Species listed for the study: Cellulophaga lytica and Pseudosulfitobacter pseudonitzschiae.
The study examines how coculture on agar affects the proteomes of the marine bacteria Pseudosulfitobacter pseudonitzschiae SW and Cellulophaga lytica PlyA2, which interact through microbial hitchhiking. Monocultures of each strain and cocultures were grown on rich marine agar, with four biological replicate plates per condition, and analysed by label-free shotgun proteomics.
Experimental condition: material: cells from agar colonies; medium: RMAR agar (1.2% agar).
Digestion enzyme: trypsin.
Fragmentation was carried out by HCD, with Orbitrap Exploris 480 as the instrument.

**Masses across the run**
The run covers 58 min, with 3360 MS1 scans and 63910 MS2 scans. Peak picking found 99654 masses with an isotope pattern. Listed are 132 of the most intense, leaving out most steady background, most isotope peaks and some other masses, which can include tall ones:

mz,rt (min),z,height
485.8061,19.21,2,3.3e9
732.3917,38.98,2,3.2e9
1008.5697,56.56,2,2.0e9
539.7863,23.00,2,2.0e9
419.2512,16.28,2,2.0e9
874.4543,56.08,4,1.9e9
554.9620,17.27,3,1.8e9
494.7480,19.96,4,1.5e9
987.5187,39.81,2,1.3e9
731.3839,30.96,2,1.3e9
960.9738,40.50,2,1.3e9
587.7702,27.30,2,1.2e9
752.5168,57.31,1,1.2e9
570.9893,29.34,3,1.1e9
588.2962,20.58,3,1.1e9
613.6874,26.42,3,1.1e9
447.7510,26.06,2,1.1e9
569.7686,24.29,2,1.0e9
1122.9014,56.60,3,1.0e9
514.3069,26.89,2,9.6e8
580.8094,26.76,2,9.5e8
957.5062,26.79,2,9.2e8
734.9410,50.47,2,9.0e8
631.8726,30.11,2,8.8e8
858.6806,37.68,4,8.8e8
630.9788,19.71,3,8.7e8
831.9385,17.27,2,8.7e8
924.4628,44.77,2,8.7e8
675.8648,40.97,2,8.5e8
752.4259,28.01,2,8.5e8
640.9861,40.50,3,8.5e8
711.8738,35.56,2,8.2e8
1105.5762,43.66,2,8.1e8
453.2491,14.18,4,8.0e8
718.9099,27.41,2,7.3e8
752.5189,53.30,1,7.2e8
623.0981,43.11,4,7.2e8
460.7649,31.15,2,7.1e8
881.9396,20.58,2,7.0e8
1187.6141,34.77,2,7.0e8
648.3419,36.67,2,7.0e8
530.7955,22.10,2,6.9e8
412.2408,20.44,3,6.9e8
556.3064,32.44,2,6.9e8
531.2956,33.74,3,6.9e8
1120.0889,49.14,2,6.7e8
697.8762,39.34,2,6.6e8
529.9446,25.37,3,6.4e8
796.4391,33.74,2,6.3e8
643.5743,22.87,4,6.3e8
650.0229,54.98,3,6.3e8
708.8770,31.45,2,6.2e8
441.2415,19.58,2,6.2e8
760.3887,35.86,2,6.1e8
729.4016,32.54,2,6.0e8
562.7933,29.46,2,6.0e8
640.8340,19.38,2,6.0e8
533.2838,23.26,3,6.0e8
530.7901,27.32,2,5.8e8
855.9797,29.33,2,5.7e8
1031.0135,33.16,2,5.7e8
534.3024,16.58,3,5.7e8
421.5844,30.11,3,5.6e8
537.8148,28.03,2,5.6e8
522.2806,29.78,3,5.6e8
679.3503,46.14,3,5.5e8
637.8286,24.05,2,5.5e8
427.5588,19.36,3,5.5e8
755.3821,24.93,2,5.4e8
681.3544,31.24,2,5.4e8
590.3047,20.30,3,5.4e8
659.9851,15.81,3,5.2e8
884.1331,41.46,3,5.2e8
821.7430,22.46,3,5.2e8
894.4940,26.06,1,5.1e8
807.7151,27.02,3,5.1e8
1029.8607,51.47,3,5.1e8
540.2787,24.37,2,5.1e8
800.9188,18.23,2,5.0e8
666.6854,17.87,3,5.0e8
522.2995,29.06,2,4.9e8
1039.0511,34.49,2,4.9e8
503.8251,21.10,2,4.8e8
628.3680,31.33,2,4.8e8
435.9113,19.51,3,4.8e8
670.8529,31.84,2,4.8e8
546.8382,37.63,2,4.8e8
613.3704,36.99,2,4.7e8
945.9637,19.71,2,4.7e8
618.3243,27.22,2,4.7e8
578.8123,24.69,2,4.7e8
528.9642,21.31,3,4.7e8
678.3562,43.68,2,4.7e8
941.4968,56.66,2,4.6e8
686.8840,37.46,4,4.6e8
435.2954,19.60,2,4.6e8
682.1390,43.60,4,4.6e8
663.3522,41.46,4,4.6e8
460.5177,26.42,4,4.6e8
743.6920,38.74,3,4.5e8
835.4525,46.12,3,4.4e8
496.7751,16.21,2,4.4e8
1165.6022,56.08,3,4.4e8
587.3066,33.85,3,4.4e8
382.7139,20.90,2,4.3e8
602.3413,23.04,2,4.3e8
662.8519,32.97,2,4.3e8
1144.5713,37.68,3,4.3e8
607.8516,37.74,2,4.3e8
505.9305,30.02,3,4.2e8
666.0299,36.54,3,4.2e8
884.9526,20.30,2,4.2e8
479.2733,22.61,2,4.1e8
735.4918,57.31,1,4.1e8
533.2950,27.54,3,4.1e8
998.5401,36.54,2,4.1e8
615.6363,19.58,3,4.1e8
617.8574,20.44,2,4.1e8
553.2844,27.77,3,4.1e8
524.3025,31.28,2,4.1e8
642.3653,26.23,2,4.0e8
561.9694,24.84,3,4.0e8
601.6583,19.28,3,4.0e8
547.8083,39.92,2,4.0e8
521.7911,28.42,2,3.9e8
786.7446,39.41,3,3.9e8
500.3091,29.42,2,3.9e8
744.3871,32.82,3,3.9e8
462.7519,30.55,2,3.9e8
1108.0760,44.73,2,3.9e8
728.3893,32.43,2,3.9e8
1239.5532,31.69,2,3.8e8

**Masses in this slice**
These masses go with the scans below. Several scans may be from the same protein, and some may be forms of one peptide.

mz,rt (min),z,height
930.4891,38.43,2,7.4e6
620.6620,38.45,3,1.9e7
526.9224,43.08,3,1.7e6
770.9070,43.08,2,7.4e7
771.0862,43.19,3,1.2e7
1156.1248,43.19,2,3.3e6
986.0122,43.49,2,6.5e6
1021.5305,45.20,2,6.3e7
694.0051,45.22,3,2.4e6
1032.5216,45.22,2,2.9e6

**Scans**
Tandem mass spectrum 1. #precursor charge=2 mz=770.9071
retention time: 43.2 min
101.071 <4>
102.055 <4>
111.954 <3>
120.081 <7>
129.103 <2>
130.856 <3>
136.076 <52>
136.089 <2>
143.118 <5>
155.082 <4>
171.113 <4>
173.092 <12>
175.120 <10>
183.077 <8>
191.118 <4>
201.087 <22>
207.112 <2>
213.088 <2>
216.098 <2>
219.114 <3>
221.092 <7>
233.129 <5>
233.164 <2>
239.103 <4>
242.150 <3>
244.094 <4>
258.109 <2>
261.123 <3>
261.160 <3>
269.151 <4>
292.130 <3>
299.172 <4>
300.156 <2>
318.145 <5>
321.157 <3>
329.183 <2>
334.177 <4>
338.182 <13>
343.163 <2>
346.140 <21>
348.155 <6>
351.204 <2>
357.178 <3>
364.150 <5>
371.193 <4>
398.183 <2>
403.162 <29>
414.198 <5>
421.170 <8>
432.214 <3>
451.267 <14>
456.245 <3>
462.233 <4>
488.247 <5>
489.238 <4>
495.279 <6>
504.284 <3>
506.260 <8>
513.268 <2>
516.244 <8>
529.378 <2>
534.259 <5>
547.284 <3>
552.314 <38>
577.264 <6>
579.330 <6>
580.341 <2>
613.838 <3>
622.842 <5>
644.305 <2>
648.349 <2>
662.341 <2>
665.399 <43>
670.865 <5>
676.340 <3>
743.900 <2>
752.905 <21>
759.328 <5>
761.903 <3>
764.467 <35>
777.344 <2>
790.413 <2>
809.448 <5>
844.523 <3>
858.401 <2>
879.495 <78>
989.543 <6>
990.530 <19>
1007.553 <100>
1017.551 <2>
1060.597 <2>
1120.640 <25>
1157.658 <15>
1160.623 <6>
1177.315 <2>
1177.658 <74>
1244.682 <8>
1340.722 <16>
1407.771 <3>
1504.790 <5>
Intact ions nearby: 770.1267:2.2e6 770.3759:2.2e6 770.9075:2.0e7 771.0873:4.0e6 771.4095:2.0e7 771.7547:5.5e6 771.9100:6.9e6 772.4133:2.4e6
Annotation: 101.071 imm(Q), 102.055 a(1), 136.076 imm(Y), 143.118 GL-CO internal, 171.113 GL internal, 173.092 a(2), 175.120 y(1), 183.077 b(2)-H2O, 201.087 b(2), 216.098 QD-CO internal, 221.092 YG internal, 242.150 LQ internal, 244.094 QD internal, 292.130 AYG internal, 299.172 GLQ internal, 321.157 y(2)-NH3, 334.177 YGL internal, 338.182 y(2), 343.163 QDV internal, 346.140 b(3)-H2O, 357.178 LQD internal, 364.150 b(3), 403.162 b(4)-H2O, 414.198 GLQD internal, 421.170 b(4), 451.267 y(3), 456.245 LQDV internal, 462.233 YGLQ internal, 495.279 y(8)-H2O++, 504.284 y(8)++, 506.260 a(5), 516.244 b(5)-H2O, 534.259 b(5), 552.314 y(4), 644.305 b(6)-H2O, 665.399 y(5), 670.865 y(11)++, 759.328 b(7)-H2O, 761.903 precursor-H2O++, 764.467 y(6), 777.344 b(7), 858.401 b(8)-H2O, 879.495 y(7), 989.543 y(8)-H2O, 990.530 y(8)-NH3, 1007.553 y(8), 1120.640 y(9), 1160.623 y(10)-NH3, 1177.658 y(10), 1340.722 y(11)
Best hit: EAYGLQDVLTLYR, near certain
Probable co-eluting peptide: AFTNLFLPYSPTDSVELKLR, 3+, precursor 771.09. Ions: 219.114 b(2), 547.284 b(5), 844.523 y(7), 1060.597 y(9), 1157.658 y(10), 1244.682 y(11)

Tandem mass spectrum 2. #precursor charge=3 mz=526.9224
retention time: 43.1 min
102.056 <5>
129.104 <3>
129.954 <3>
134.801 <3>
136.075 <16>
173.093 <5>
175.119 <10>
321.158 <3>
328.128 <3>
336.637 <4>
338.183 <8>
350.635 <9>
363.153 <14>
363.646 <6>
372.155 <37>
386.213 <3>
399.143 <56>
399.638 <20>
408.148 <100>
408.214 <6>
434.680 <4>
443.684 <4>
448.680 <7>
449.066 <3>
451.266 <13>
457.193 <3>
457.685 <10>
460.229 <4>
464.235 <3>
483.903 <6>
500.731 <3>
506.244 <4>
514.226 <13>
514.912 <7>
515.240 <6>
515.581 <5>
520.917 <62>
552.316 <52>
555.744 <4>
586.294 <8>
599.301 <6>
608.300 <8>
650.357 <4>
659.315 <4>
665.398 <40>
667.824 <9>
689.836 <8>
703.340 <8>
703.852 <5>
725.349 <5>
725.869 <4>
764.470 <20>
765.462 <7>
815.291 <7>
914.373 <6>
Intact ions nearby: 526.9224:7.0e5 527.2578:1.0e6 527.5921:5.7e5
Relative to scan 1, the neutral mass is about 37.95 Da heavier. Shared peaks include that scan's y(1), y(2), y(3), y(4), y(5) and y(6). Moved by the same mass, divided by the ion's charge: that scan's b(7) to 815.291, y(11)++ to 689.836.
Annotation: 102.056 a(1), 136.075 imm(Y), 173.093 a(2), 175.119 y(1), 321.158 y(2)-NH3, 338.183 y(2), 451.266 y(3), 460.229 y(11)+++, 520.917 precursor-H2O+++, 552.316 y(4), 599.301 y(10)-H2O++, 608.300 y(10)++, 665.398 y(5), 689.836 y(11)++, 725.349 y(12)++, 764.470 y(6), 815.291 b(7)
Best hit: EAYGLQDVLTLYR and a calcium ion in place of two protons (+37.947 Da), position not fixed by the fragments, very likely

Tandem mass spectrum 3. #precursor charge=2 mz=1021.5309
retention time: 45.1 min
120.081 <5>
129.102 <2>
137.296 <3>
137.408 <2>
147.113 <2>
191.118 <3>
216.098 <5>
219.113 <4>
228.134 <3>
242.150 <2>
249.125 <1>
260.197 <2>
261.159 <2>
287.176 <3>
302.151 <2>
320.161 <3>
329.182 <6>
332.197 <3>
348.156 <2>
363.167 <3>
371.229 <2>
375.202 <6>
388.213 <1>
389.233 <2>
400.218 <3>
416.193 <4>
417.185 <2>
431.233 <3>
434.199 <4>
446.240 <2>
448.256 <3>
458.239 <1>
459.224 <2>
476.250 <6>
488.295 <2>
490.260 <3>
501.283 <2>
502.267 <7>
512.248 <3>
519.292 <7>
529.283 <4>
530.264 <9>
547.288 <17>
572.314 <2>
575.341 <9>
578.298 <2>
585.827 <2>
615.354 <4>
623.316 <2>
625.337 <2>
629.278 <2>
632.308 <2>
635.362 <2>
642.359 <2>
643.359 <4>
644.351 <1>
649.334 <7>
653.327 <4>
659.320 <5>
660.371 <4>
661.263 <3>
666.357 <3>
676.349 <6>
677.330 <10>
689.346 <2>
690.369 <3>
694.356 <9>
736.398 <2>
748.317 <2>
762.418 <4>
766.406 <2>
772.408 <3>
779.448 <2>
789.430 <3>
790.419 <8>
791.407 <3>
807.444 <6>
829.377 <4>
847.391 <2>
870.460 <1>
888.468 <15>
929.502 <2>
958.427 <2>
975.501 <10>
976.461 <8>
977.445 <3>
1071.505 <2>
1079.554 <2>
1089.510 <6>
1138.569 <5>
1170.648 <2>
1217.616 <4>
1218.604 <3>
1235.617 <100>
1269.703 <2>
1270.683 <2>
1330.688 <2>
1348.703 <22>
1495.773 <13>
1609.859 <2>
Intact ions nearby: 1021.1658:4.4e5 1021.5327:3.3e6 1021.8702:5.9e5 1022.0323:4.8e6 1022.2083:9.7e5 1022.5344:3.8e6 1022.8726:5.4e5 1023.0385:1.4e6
Annotation: 120.081 imm(F), 129.102 y(1)-H2O, 147.113 y(1), 191.118 a(2), 216.098 TN internal, 219.113 b(2), 228.134 NL internal, 249.125 FT internal, 260.197 y(2), 261.159 LF internal, 302.151 b(3)-H2O, 320.161 b(3), 329.182 TNL internal, 348.156 PYS internal, 363.167 FTN internal, 371.229 y(3)-H2O, 375.202 NLF internal, 416.193 b(4)-H2O, 476.250 FTNL internal, 519.292 a(5), 529.283 b(5)-H2O, 530.264 b(5)-NH3, 547.288 b(5), 575.341 y(5), 629.278 PTDSVE internal, 676.349 b(6)-H2O, 677.330 b(6)-NH3, 690.369 y(6), 694.356 b(6), 779.448 a(7), 789.430 b(7)-H2O, 790.419 b(7)-NH3, 807.444 b(7), 870.460 y(8)-H2O, 888.468 y(8), 975.501 y(9), 1138.569 y(10), 1217.616 y(11)-H2O, 1235.617 y(11), 1330.688 y(12)-H2O, 1348.703 y(12), 1495.773 y(13)
Best hit: AFTNLFLPYSPTDSVELK, near certain

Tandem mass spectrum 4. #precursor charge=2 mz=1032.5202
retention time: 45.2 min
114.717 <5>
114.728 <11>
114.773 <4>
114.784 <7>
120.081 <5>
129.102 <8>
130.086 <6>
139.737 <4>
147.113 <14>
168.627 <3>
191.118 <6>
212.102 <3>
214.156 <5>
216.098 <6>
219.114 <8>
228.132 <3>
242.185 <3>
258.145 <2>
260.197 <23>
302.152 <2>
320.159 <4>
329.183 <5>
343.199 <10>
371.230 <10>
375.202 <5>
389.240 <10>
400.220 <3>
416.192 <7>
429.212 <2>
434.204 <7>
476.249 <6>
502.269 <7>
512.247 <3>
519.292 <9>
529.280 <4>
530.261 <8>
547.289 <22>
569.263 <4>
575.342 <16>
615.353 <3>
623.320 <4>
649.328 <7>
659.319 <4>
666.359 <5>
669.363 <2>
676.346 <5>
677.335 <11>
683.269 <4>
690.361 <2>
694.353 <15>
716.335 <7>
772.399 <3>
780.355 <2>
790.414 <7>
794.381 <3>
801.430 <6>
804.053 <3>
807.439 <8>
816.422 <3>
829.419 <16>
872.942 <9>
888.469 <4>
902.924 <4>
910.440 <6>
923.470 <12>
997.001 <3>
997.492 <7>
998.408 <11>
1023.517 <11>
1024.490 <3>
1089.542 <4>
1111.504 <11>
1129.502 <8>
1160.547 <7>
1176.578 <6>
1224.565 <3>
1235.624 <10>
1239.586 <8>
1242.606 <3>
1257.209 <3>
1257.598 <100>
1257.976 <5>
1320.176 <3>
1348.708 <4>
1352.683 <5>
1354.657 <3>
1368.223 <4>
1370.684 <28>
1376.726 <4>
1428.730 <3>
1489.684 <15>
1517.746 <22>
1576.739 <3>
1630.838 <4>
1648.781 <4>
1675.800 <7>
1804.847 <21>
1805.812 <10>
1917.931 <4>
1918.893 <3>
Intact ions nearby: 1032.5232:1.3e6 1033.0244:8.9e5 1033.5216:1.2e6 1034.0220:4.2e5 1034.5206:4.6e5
Annotation: none
Best hit: unidentified

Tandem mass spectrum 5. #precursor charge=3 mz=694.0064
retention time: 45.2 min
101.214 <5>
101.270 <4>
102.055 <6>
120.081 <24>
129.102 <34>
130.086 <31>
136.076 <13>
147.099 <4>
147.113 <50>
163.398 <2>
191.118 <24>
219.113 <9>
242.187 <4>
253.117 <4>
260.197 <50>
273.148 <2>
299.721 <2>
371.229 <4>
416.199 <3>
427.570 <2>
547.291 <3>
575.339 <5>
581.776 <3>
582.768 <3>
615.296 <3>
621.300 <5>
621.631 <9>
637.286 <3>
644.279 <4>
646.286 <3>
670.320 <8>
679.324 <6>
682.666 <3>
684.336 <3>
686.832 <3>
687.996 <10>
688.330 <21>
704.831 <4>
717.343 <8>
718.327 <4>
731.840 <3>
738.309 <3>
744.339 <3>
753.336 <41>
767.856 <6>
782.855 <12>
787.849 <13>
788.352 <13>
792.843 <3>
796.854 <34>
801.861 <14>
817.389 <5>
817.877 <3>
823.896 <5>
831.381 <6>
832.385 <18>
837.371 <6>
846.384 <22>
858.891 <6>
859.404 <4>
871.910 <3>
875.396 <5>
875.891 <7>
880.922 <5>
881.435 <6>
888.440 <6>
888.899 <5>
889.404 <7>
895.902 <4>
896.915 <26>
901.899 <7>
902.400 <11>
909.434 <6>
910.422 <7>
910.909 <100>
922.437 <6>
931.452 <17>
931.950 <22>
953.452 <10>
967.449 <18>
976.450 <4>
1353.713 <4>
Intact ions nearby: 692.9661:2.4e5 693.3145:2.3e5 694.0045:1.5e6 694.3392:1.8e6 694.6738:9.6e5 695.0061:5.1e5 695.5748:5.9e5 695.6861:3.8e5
Annotation: 102.055 imm(E), 120.081 imm(F), 129.102 y(1)-H2O, 130.086 y(1)-NH3, 136.076 imm(Y), 147.113 y(1), 191.118 a(2), 219.113 b(2), 242.187 y(2)-H2O, 260.197 y(2), 371.229 y(3)-H2O, 547.291 b(5), 575.339 y(5), 621.300 y(16)+++, 621.631 y(16)+++ 13C, 637.286 y(11)++, 670.320 y(17)+++, 687.996 precursor-H2O+++, 688.330 precursor-NH3+++, 823.896 y(14)++, 871.910 y(15)-H2O++, 880.922 y(15)++, 922.437 y(16)-H2O++, 931.452 y(16)++, 931.950 y(16)++ 13C
Best hit: AFTNLFLPYSPTDSVELK with a calcium ion in place of two protons (+37.947 Da) (unlocalised), toss-up

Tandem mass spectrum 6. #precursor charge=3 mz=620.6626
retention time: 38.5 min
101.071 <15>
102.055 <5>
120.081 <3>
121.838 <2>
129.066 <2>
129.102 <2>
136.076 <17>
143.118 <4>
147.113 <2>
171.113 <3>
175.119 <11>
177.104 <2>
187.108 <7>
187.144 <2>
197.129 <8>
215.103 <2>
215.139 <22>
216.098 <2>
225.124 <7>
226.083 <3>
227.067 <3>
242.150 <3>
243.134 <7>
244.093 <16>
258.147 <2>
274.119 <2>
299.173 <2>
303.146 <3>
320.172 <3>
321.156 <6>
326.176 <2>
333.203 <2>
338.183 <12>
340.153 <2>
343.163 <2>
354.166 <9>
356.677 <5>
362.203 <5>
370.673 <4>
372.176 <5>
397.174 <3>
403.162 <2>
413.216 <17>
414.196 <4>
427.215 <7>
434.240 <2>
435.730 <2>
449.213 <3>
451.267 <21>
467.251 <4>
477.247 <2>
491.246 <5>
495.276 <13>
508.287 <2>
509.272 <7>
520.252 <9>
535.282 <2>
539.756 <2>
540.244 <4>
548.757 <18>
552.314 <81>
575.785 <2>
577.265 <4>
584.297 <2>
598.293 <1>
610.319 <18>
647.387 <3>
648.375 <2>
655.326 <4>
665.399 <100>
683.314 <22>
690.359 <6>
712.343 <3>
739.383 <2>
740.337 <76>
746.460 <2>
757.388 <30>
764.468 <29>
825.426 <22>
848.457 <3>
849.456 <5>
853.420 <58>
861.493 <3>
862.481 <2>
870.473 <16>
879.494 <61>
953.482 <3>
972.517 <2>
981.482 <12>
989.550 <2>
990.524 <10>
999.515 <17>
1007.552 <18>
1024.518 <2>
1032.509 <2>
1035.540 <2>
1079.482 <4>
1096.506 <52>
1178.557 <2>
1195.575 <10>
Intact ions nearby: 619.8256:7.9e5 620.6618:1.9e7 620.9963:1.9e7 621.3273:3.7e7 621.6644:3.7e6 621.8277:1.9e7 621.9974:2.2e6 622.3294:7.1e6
Relative to scan 1, the neutral mass is about 319.17 Da heavier. Shared peaks include that scan's y(1), y(2), y(3), y(4), y(5), y(6), y(7) and y(8). Shifted by that mass: that scan's b(2) to 520.252 (b(4) here), b(3) to 683.314 (b(5) here), b(4) to 740.337 (b(6) here), b(5) to 853.420 (b(7) here), b(7) to 1096.506 (b(9) here).
Annotation: 101.071 imm(Q), 102.055 imm(E), 136.076 imm(Y), 143.118 GL-CO internal, 171.113 GL internal, 175.119 y(1), 187.108 DV-CO internal, 187.144 LT-CO internal, 197.129 LT-H2O internal, 215.103 DV internal, 215.139 LT internal, 216.098 QD-CO internal, 242.150 LQ internal, 244.093 QD internal, 299.173 GLQ internal, 303.146 b(2)-NH3, 320.172 b(2), 321.156 y(2)-NH3, 333.203 y(5)++, 338.183 y(2), 343.163 QDV internal, 370.673 b(6)++, 414.196 GLQD internal, 427.215 b(7)++, 434.240 y(3)-NH3, 449.213 b(3), 451.267 y(3), 491.246 b(8)++, 495.276 y(8)-H2O++, 520.252 b(4), 539.756 b(9)-H2O++, 540.244 b(9)-NH3++, 548.757 b(9)++, 552.314 y(4), 598.293 b(10)++, 647.387 y(5)-H2O, 648.375 y(5)-NH3, 665.399 y(5), 683.314 b(5), 712.343 a(6), 740.337 b(6), 746.460 y(6)-H2O, 764.468 y(6), 825.426 a(7), 853.420 b(7), 879.494 y(7), 953.482 a(8), 981.482 b(8), 989.550 y(8)-H2O, 990.524 y(8)-NH3, 1007.552 y(8), 1079.482 b(9)-NH3, 1096.506 b(9), 1178.557 b(10)-NH3, 1195.575 b(10)
Best hit: YREAYGLQDVLTLYR, near certain
Probable co-eluting peptide: ELELFTFSQK, 2+, precursor 621.33. Ions: 147.113 y(1), 243.134 b(2), 362.203 y(3), 372.176 b(3), 509.272 y(4), 610.319 y(5), 757.388 y(6), 870.473 y(7), 999.515 y(8)

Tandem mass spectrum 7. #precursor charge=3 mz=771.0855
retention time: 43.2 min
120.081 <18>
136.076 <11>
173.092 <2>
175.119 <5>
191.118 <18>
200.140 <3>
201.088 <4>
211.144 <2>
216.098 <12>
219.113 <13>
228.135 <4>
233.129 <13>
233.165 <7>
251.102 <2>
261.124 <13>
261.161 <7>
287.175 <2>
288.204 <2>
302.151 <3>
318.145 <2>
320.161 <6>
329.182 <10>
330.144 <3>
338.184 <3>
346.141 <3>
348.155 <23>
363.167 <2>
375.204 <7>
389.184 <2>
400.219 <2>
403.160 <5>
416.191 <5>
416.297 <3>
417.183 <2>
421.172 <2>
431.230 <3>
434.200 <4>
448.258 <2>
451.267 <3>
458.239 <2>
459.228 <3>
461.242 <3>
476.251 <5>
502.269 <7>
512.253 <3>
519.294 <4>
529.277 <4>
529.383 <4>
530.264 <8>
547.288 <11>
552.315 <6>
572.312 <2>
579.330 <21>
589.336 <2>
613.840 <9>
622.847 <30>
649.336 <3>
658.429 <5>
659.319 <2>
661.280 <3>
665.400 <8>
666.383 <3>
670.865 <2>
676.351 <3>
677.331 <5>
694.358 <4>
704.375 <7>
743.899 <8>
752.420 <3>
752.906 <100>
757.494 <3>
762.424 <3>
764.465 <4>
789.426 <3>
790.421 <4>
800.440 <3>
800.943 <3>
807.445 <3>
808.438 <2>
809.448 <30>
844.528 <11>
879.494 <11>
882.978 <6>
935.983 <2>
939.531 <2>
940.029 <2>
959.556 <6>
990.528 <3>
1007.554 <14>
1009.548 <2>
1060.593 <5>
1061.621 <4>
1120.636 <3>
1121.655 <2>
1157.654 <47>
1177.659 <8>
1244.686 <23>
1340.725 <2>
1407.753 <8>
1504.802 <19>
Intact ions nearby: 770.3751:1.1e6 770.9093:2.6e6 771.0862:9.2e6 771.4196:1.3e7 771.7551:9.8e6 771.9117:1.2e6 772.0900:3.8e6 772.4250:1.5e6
Against scan 3, this peptide measures about 269.19 Da heavier. Recurring here: scan 3's b(2), b(3), b(5), b(6) and b(7). Moved by the same mass: scan 3's y(1) to 416.297 (y(3) here), y(2) to 529.383 (y(4) here), y(5) to 844.528 (y(7) here), y(6) to 959.556 (y(8) here), y(8) to 1157.654 (y(10) here).
Annotation: 120.081 imm(F), 136.076 imm(Y), 175.119 y(1), 191.118 a(2), 200.140 y(3)-NH3++, 211.144 LP internal, 216.098 TN internal, 219.113 b(2), 228.135 NL internal, 233.129 PY-CO internal, 233.165 LF-CO internal, 251.102 YS internal, 261.124 PY internal, 261.161 LF internal, 288.204 y(2), 302.151 b(3)-H2O, 320.161 b(3), 329.182 TNL internal, 330.144 PYS-H2O internal, 348.155 PYS internal, 363.167 FTN internal, 375.204 NLF internal, 416.191 b(4)-H2O, 416.297 y(3), 417.183 b(4)-NH3, 434.200 b(4), 461.242 LPYS internal, 476.251 FTNL internal, 519.294 a(5), 529.277 b(5)-H2O, 529.383 y(4), 530.264 b(5)-NH3, 547.288 b(5), 579.330 y(10)++, 613.840 y(11)-H2O++, 622.847 y(11)++, 658.429 y(5), 661.280 PYSPTD internal, 676.351 b(6)-H2O, 677.331 b(6)-NH3, 694.358 b(6), 704.375 y(12)++, 743.899 y(13)-H2O++, 752.906 y(13)++, 757.494 y(6), 789.426 b(7)-H2O, 790.421 b(7)-NH3, 800.440 y(14)-H2O++, 800.943 y(14)-H2O++ 13C, 807.445 b(7), 809.448 y(14)++, 844.528 y(7), 882.978 y(15)++, 939.531 y(16)++, 940.029 y(16)++ 13C, 959.556 y(8), 1060.593 y(9), 1157.654 y(10), 1244.686 y(11), 1407.753 y(12), 1504.802 y(13)
Best hit: AFTNLFLPYSPTDSVELKLR, near certain
Probable co-eluting peptide: EAYGLQDVLTLYR, 2+, precursor 770.91. Ions: 201.088 b(2), 338.184 y(2), 421.172 b(4), 451.267 y(3), 552.315 y(4), 665.400 y(5), 764.465 y(6), 879.494 y(7), 1007.554 y(8), 1120.636 y(9), 1177.659 y(10), 1340.725 y(11)

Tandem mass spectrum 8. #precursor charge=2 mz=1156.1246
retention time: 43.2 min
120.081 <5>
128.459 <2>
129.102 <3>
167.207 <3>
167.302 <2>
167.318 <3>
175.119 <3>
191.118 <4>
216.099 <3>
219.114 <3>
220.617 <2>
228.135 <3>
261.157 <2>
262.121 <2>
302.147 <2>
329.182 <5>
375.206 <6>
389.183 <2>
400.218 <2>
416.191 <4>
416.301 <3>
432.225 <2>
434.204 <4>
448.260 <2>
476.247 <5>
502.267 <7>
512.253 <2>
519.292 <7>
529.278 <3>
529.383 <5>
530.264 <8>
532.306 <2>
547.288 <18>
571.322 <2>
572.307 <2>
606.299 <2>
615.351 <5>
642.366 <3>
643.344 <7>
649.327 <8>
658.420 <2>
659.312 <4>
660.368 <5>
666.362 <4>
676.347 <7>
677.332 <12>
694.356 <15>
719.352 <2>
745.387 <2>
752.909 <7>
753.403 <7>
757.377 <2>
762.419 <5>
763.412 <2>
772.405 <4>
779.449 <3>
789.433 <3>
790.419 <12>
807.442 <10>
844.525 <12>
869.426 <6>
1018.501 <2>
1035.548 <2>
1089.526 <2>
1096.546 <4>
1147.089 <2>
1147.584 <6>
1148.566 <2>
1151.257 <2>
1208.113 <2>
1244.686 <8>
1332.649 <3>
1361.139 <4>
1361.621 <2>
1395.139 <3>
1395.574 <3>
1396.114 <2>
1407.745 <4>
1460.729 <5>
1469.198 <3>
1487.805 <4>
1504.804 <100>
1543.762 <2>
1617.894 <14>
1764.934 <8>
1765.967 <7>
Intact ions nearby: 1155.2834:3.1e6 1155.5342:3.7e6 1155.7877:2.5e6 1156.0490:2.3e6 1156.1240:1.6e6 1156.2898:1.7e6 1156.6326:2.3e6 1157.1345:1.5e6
The same neutral mass as scan 7, at another charge and at about the same time. Recurring here: scan 7's y(3), y(4), y(5), y(7), y(11), y(12), y(13) and y(13)++.
Annotation: 120.081 imm(F), 175.119 y(1), 191.118 a(2), 216.099 TN internal, 219.114 b(2), 228.135 NL internal, 302.147 b(3)-H2O, 329.182 TNL internal, 375.206 NLF internal, 416.191 b(4)-H2O, 416.301 y(3), 434.204 b(4), 519.292 a(5), 529.278 b(5)-H2O, 529.383 y(4), 530.264 b(5)-NH3, 547.288 b(5), 658.420 y(5), 666.362 a(6), 676.347 b(6)-H2O, 677.332 b(6)-NH3, 694.356 b(6), 752.909 y(13)++, 779.449 a(7), 789.433 b(7)-H2O, 790.419 b(7)-NH3, 807.442 b(7), 844.525 y(7), 1244.686 y(11), 1407.745 y(12), 1504.804 y(13), 1617.894 y(14)
Best hit: AFTNLFLPYSPTDSVELKLR, near certain

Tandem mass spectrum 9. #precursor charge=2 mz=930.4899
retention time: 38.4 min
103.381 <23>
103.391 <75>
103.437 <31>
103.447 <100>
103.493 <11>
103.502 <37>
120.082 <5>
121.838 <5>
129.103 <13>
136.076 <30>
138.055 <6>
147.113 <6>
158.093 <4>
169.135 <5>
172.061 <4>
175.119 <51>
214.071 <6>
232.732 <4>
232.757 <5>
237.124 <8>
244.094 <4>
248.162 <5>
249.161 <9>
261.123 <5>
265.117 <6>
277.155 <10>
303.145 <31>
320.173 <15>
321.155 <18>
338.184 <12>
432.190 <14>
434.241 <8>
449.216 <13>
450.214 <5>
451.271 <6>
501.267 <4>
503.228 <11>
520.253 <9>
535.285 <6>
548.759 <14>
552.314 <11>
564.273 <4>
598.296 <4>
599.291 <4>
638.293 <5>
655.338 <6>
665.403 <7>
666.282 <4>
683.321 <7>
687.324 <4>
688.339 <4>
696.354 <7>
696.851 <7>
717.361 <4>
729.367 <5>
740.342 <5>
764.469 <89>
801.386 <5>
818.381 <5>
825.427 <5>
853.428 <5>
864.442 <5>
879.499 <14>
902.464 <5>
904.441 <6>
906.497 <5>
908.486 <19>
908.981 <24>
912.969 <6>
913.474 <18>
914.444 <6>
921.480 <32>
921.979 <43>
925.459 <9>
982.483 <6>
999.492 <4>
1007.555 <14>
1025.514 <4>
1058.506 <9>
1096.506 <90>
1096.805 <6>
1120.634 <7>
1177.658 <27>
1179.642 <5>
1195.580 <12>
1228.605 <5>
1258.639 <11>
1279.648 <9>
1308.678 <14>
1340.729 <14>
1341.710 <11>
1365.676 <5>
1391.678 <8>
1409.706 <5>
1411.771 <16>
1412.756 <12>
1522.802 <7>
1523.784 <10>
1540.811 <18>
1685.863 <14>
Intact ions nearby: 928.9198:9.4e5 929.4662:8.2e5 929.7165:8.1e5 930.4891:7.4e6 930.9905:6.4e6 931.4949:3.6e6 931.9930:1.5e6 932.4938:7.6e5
The same neutral mass as scan 6, at another charge and at about the same time. Recurring here: that scan's y(1), y(2), y(3), y(4), y(5), y(6), y(7) and y(8).
Annotation: 136.076 imm(Y), 158.093 y(1)-NH3, 175.119 y(1), 244.094 QD internal, 249.161 LY-CO internal, 277.155 LY internal, 303.145 b(2)-NH3, 320.173 b(2), 321.155 y(2)-NH3, 338.184 y(2), 432.190 b(3)-NH3, 434.241 y(3)-NH3, 449.216 b(3), 451.271 y(3), 503.228 b(4)-NH3, 520.253 b(4), 535.285 y(4)-NH3, 548.759 b(9)++, 552.314 y(4), 598.296 b(10)++, 665.403 y(5), 666.282 b(5)-NH3, 683.321 b(5), 696.354 b(12)-H2O++, 696.851 b(12)-NH3++, 740.342 b(6), 764.469 y(6), 825.427 a(7), 853.428 b(7), 879.499 y(7), 921.480 precursor-H2O++, 921.979 precursor-NH3++, 1007.555 y(8), 1096.506 b(9), 1120.634 y(9), 1177.658 y(10), 1195.580 b(10), 1308.678 b(11), 1340.729 y(11), 1409.706 b(12), 1411.771 y(12), 1522.802 b(13), 1523.784 y(13)-NH3, 1540.811 y(13), 1685.863 b(14)
Best hit: YREAYGLQDVLTLYR, near certain

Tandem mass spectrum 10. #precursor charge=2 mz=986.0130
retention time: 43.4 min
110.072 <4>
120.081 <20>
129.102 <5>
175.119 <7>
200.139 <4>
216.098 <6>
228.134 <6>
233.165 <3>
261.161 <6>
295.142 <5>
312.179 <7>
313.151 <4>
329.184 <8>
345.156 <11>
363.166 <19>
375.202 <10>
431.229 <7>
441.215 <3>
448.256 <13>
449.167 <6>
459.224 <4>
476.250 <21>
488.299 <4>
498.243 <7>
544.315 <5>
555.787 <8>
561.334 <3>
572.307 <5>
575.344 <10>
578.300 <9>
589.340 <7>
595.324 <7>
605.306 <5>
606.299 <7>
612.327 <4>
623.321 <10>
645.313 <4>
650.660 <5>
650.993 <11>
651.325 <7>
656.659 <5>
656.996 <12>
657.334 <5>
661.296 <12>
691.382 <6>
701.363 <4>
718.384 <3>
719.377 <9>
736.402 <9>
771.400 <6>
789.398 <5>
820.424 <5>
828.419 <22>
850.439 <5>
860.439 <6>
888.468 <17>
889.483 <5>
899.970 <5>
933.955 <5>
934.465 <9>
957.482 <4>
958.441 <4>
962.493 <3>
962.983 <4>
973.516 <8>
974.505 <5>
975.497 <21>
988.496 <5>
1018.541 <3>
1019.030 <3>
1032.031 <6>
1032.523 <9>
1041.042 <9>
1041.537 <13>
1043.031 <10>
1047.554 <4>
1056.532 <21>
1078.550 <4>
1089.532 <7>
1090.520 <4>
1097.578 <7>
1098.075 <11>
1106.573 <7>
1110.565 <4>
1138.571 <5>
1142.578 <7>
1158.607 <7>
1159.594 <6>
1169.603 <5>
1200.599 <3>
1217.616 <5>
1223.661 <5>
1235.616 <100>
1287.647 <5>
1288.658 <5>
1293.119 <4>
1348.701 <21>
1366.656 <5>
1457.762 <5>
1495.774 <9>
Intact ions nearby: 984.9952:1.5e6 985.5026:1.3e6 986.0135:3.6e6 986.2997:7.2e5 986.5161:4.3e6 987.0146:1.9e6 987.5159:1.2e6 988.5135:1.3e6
Against scan 3, the neutral mass is about 71.04 Da lighter. Shared peaks include scan 3's y(5), y(8), y(9), y(10), y(11), y(12) and y(13). Moved by the same mass: that scan's b(5) to 476.250 (b(4) here), b(6) to 623.321 (b(5) here), b(7) to 736.402 (b(6) here).
Annotation: 120.081 imm(F), 129.102 y(1)-H2O, 329.184 TNL internal, 345.156 b(3)-H2O, 363.166 b(3), 375.202 NLF internal, 448.256 a(4), 459.224 b(4)-NH3, 476.250 b(4), 575.344 y(5), 595.324 a(5), 605.306 b(5)-H2O, 606.299 b(5)-NH3, 623.321 b(5), 718.384 b(6)-H2O, 719.377 b(6)-NH3, 736.402 b(6), 888.468 y(8), 957.482 y(9)-H2O, 975.497 y(9), 1138.571 y(10), 1217.616 y(11)-H2O, 1235.616 y(11), 1348.701 y(12), 1495.774 y(13)
Best hit: FTNLFLPYSPTDSVELK, near certain

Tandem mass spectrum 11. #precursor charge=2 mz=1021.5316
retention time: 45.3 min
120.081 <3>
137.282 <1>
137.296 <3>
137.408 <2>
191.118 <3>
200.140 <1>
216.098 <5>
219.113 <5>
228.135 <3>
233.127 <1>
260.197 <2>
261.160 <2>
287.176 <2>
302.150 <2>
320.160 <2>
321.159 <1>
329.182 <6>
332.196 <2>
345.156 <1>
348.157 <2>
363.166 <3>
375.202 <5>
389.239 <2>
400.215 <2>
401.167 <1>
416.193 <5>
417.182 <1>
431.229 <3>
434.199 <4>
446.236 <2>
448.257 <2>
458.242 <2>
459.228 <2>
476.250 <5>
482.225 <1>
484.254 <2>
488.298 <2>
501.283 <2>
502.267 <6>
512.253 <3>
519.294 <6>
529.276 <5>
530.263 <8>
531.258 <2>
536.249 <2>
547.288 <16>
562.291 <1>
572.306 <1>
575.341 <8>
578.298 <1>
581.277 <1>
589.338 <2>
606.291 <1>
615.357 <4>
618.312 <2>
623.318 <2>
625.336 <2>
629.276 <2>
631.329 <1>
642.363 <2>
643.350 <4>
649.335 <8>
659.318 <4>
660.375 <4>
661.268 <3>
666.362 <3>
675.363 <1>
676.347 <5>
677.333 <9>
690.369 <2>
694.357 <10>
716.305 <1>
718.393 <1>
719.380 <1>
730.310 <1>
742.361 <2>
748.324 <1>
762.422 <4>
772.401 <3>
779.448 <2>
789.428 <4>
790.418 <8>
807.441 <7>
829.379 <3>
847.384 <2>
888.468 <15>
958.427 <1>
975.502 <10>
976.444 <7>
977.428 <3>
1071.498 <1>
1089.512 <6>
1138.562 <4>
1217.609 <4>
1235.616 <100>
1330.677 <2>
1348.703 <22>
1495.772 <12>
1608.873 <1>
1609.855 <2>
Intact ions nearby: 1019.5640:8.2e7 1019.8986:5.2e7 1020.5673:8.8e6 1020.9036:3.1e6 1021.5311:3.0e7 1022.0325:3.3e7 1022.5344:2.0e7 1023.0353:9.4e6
The same precursor as scan 3 and at about the same time. Shared peaks include that scan's y(5), y(6), y(8), y(9), y(10), y(11), y(12) and y(13).
Annotation: 120.081 imm(F), 191.118 a(2), 200.140 NL-CO internal, 216.098 TN internal, 219.113 b(2), 228.135 NL internal, 260.197 y(2), 261.160 LF internal, 302.150 b(3)-H2O, 320.160 b(3), 329.182 TNL internal, 345.156 FTN-H2O internal, 348.157 PYS internal, 363.166 FTN internal, 375.202 NLF internal, 389.239 y(3), 401.167 SPTD internal, 416.193 b(4)-H2O, 476.250 FTNL internal, 519.294 a(5), 529.276 b(5)-H2O, 530.263 b(5)-NH3, 547.288 b(5), 575.341 y(5), 618.312 y(11)++, 629.276 PTDSVE internal, 666.362 a(6), 676.347 b(6)-H2O, 677.333 b(6)-NH3, 690.369 y(6), 694.357 b(6), 779.448 a(7), 789.428 b(7)-H2O, 790.418 b(7)-NH3, 807.441 b(7), 888.468 y(8), 975.502 y(9), 1138.562 y(10), 1217.609 y(11)-H2O, 1235.616 y(11), 1348.703 y(12), 1495.772 y(13)
Best hit: AFTNLFLPYSPTDSVELK, near certain

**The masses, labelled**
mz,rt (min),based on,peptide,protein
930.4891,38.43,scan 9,YREAYGLQDVLTLYR,"Saccharopine dehydrogenase (NADP(+), L-lysine-forming) (F0RDJ7)"
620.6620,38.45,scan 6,YREAYGLQDVLTLYR,"Saccharopine dehydrogenase (NADP(+), L-lysine-forming) (F0RDJ7)"
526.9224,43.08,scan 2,"EAYGLQDVLTLYR, carrying a calcium ion in place of two protons (+37.947 Da) at an undetermined site","Saccharopine dehydrogenase (NADP(+), L-lysine-forming) (F0RDJ7)"
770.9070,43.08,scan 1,EAYGLQDVLTLYR,"Saccharopine dehydrogenase (NADP(+), L-lysine-forming) (F0RDJ7)"
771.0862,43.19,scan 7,AFTNLFLPYSPTDSVELKLR,"Saccharopine dehydrogenase (NADP(+), L-lysine-forming) (F0RDJ7)"
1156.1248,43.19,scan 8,AFTNLFLPYSPTDSVELKLR,"Saccharopine dehydrogenase (NADP(+), L-lysine-forming) (F0RDJ7)"
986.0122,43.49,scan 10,FTNLFLPYSPTDSVELK,"Saccharopine dehydrogenase (NADP(+), L-lysine-forming) (F0RDJ7)"
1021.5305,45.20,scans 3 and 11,AFTNLFLPYSPTDSVELK,"Saccharopine dehydrogenase (NADP(+), L-lysine-forming) (F0RDJ7)"
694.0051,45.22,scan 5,AFTNLFLPYSPTDSVELK with a calcium ion in place of two protons (+37.947 Da) (unlocalised) (only a guess),"Saccharopine dehydrogenase (NADP(+), L-lysine-forming) (F0RDJ7), if the peptide is right"
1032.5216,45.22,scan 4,unlabelled,-

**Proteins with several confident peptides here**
- Scans 1, 2, 3, 6, 7, 8, 9, 10 and 11: 5 peptides of Saccharopine dehydrogenase (NADP(+), L-lysine-forming) (Celly_0913, F0RDJ7). These scans cover residues 233-247 and 284-303 of its 457 residues. Scan 5 may belong here too.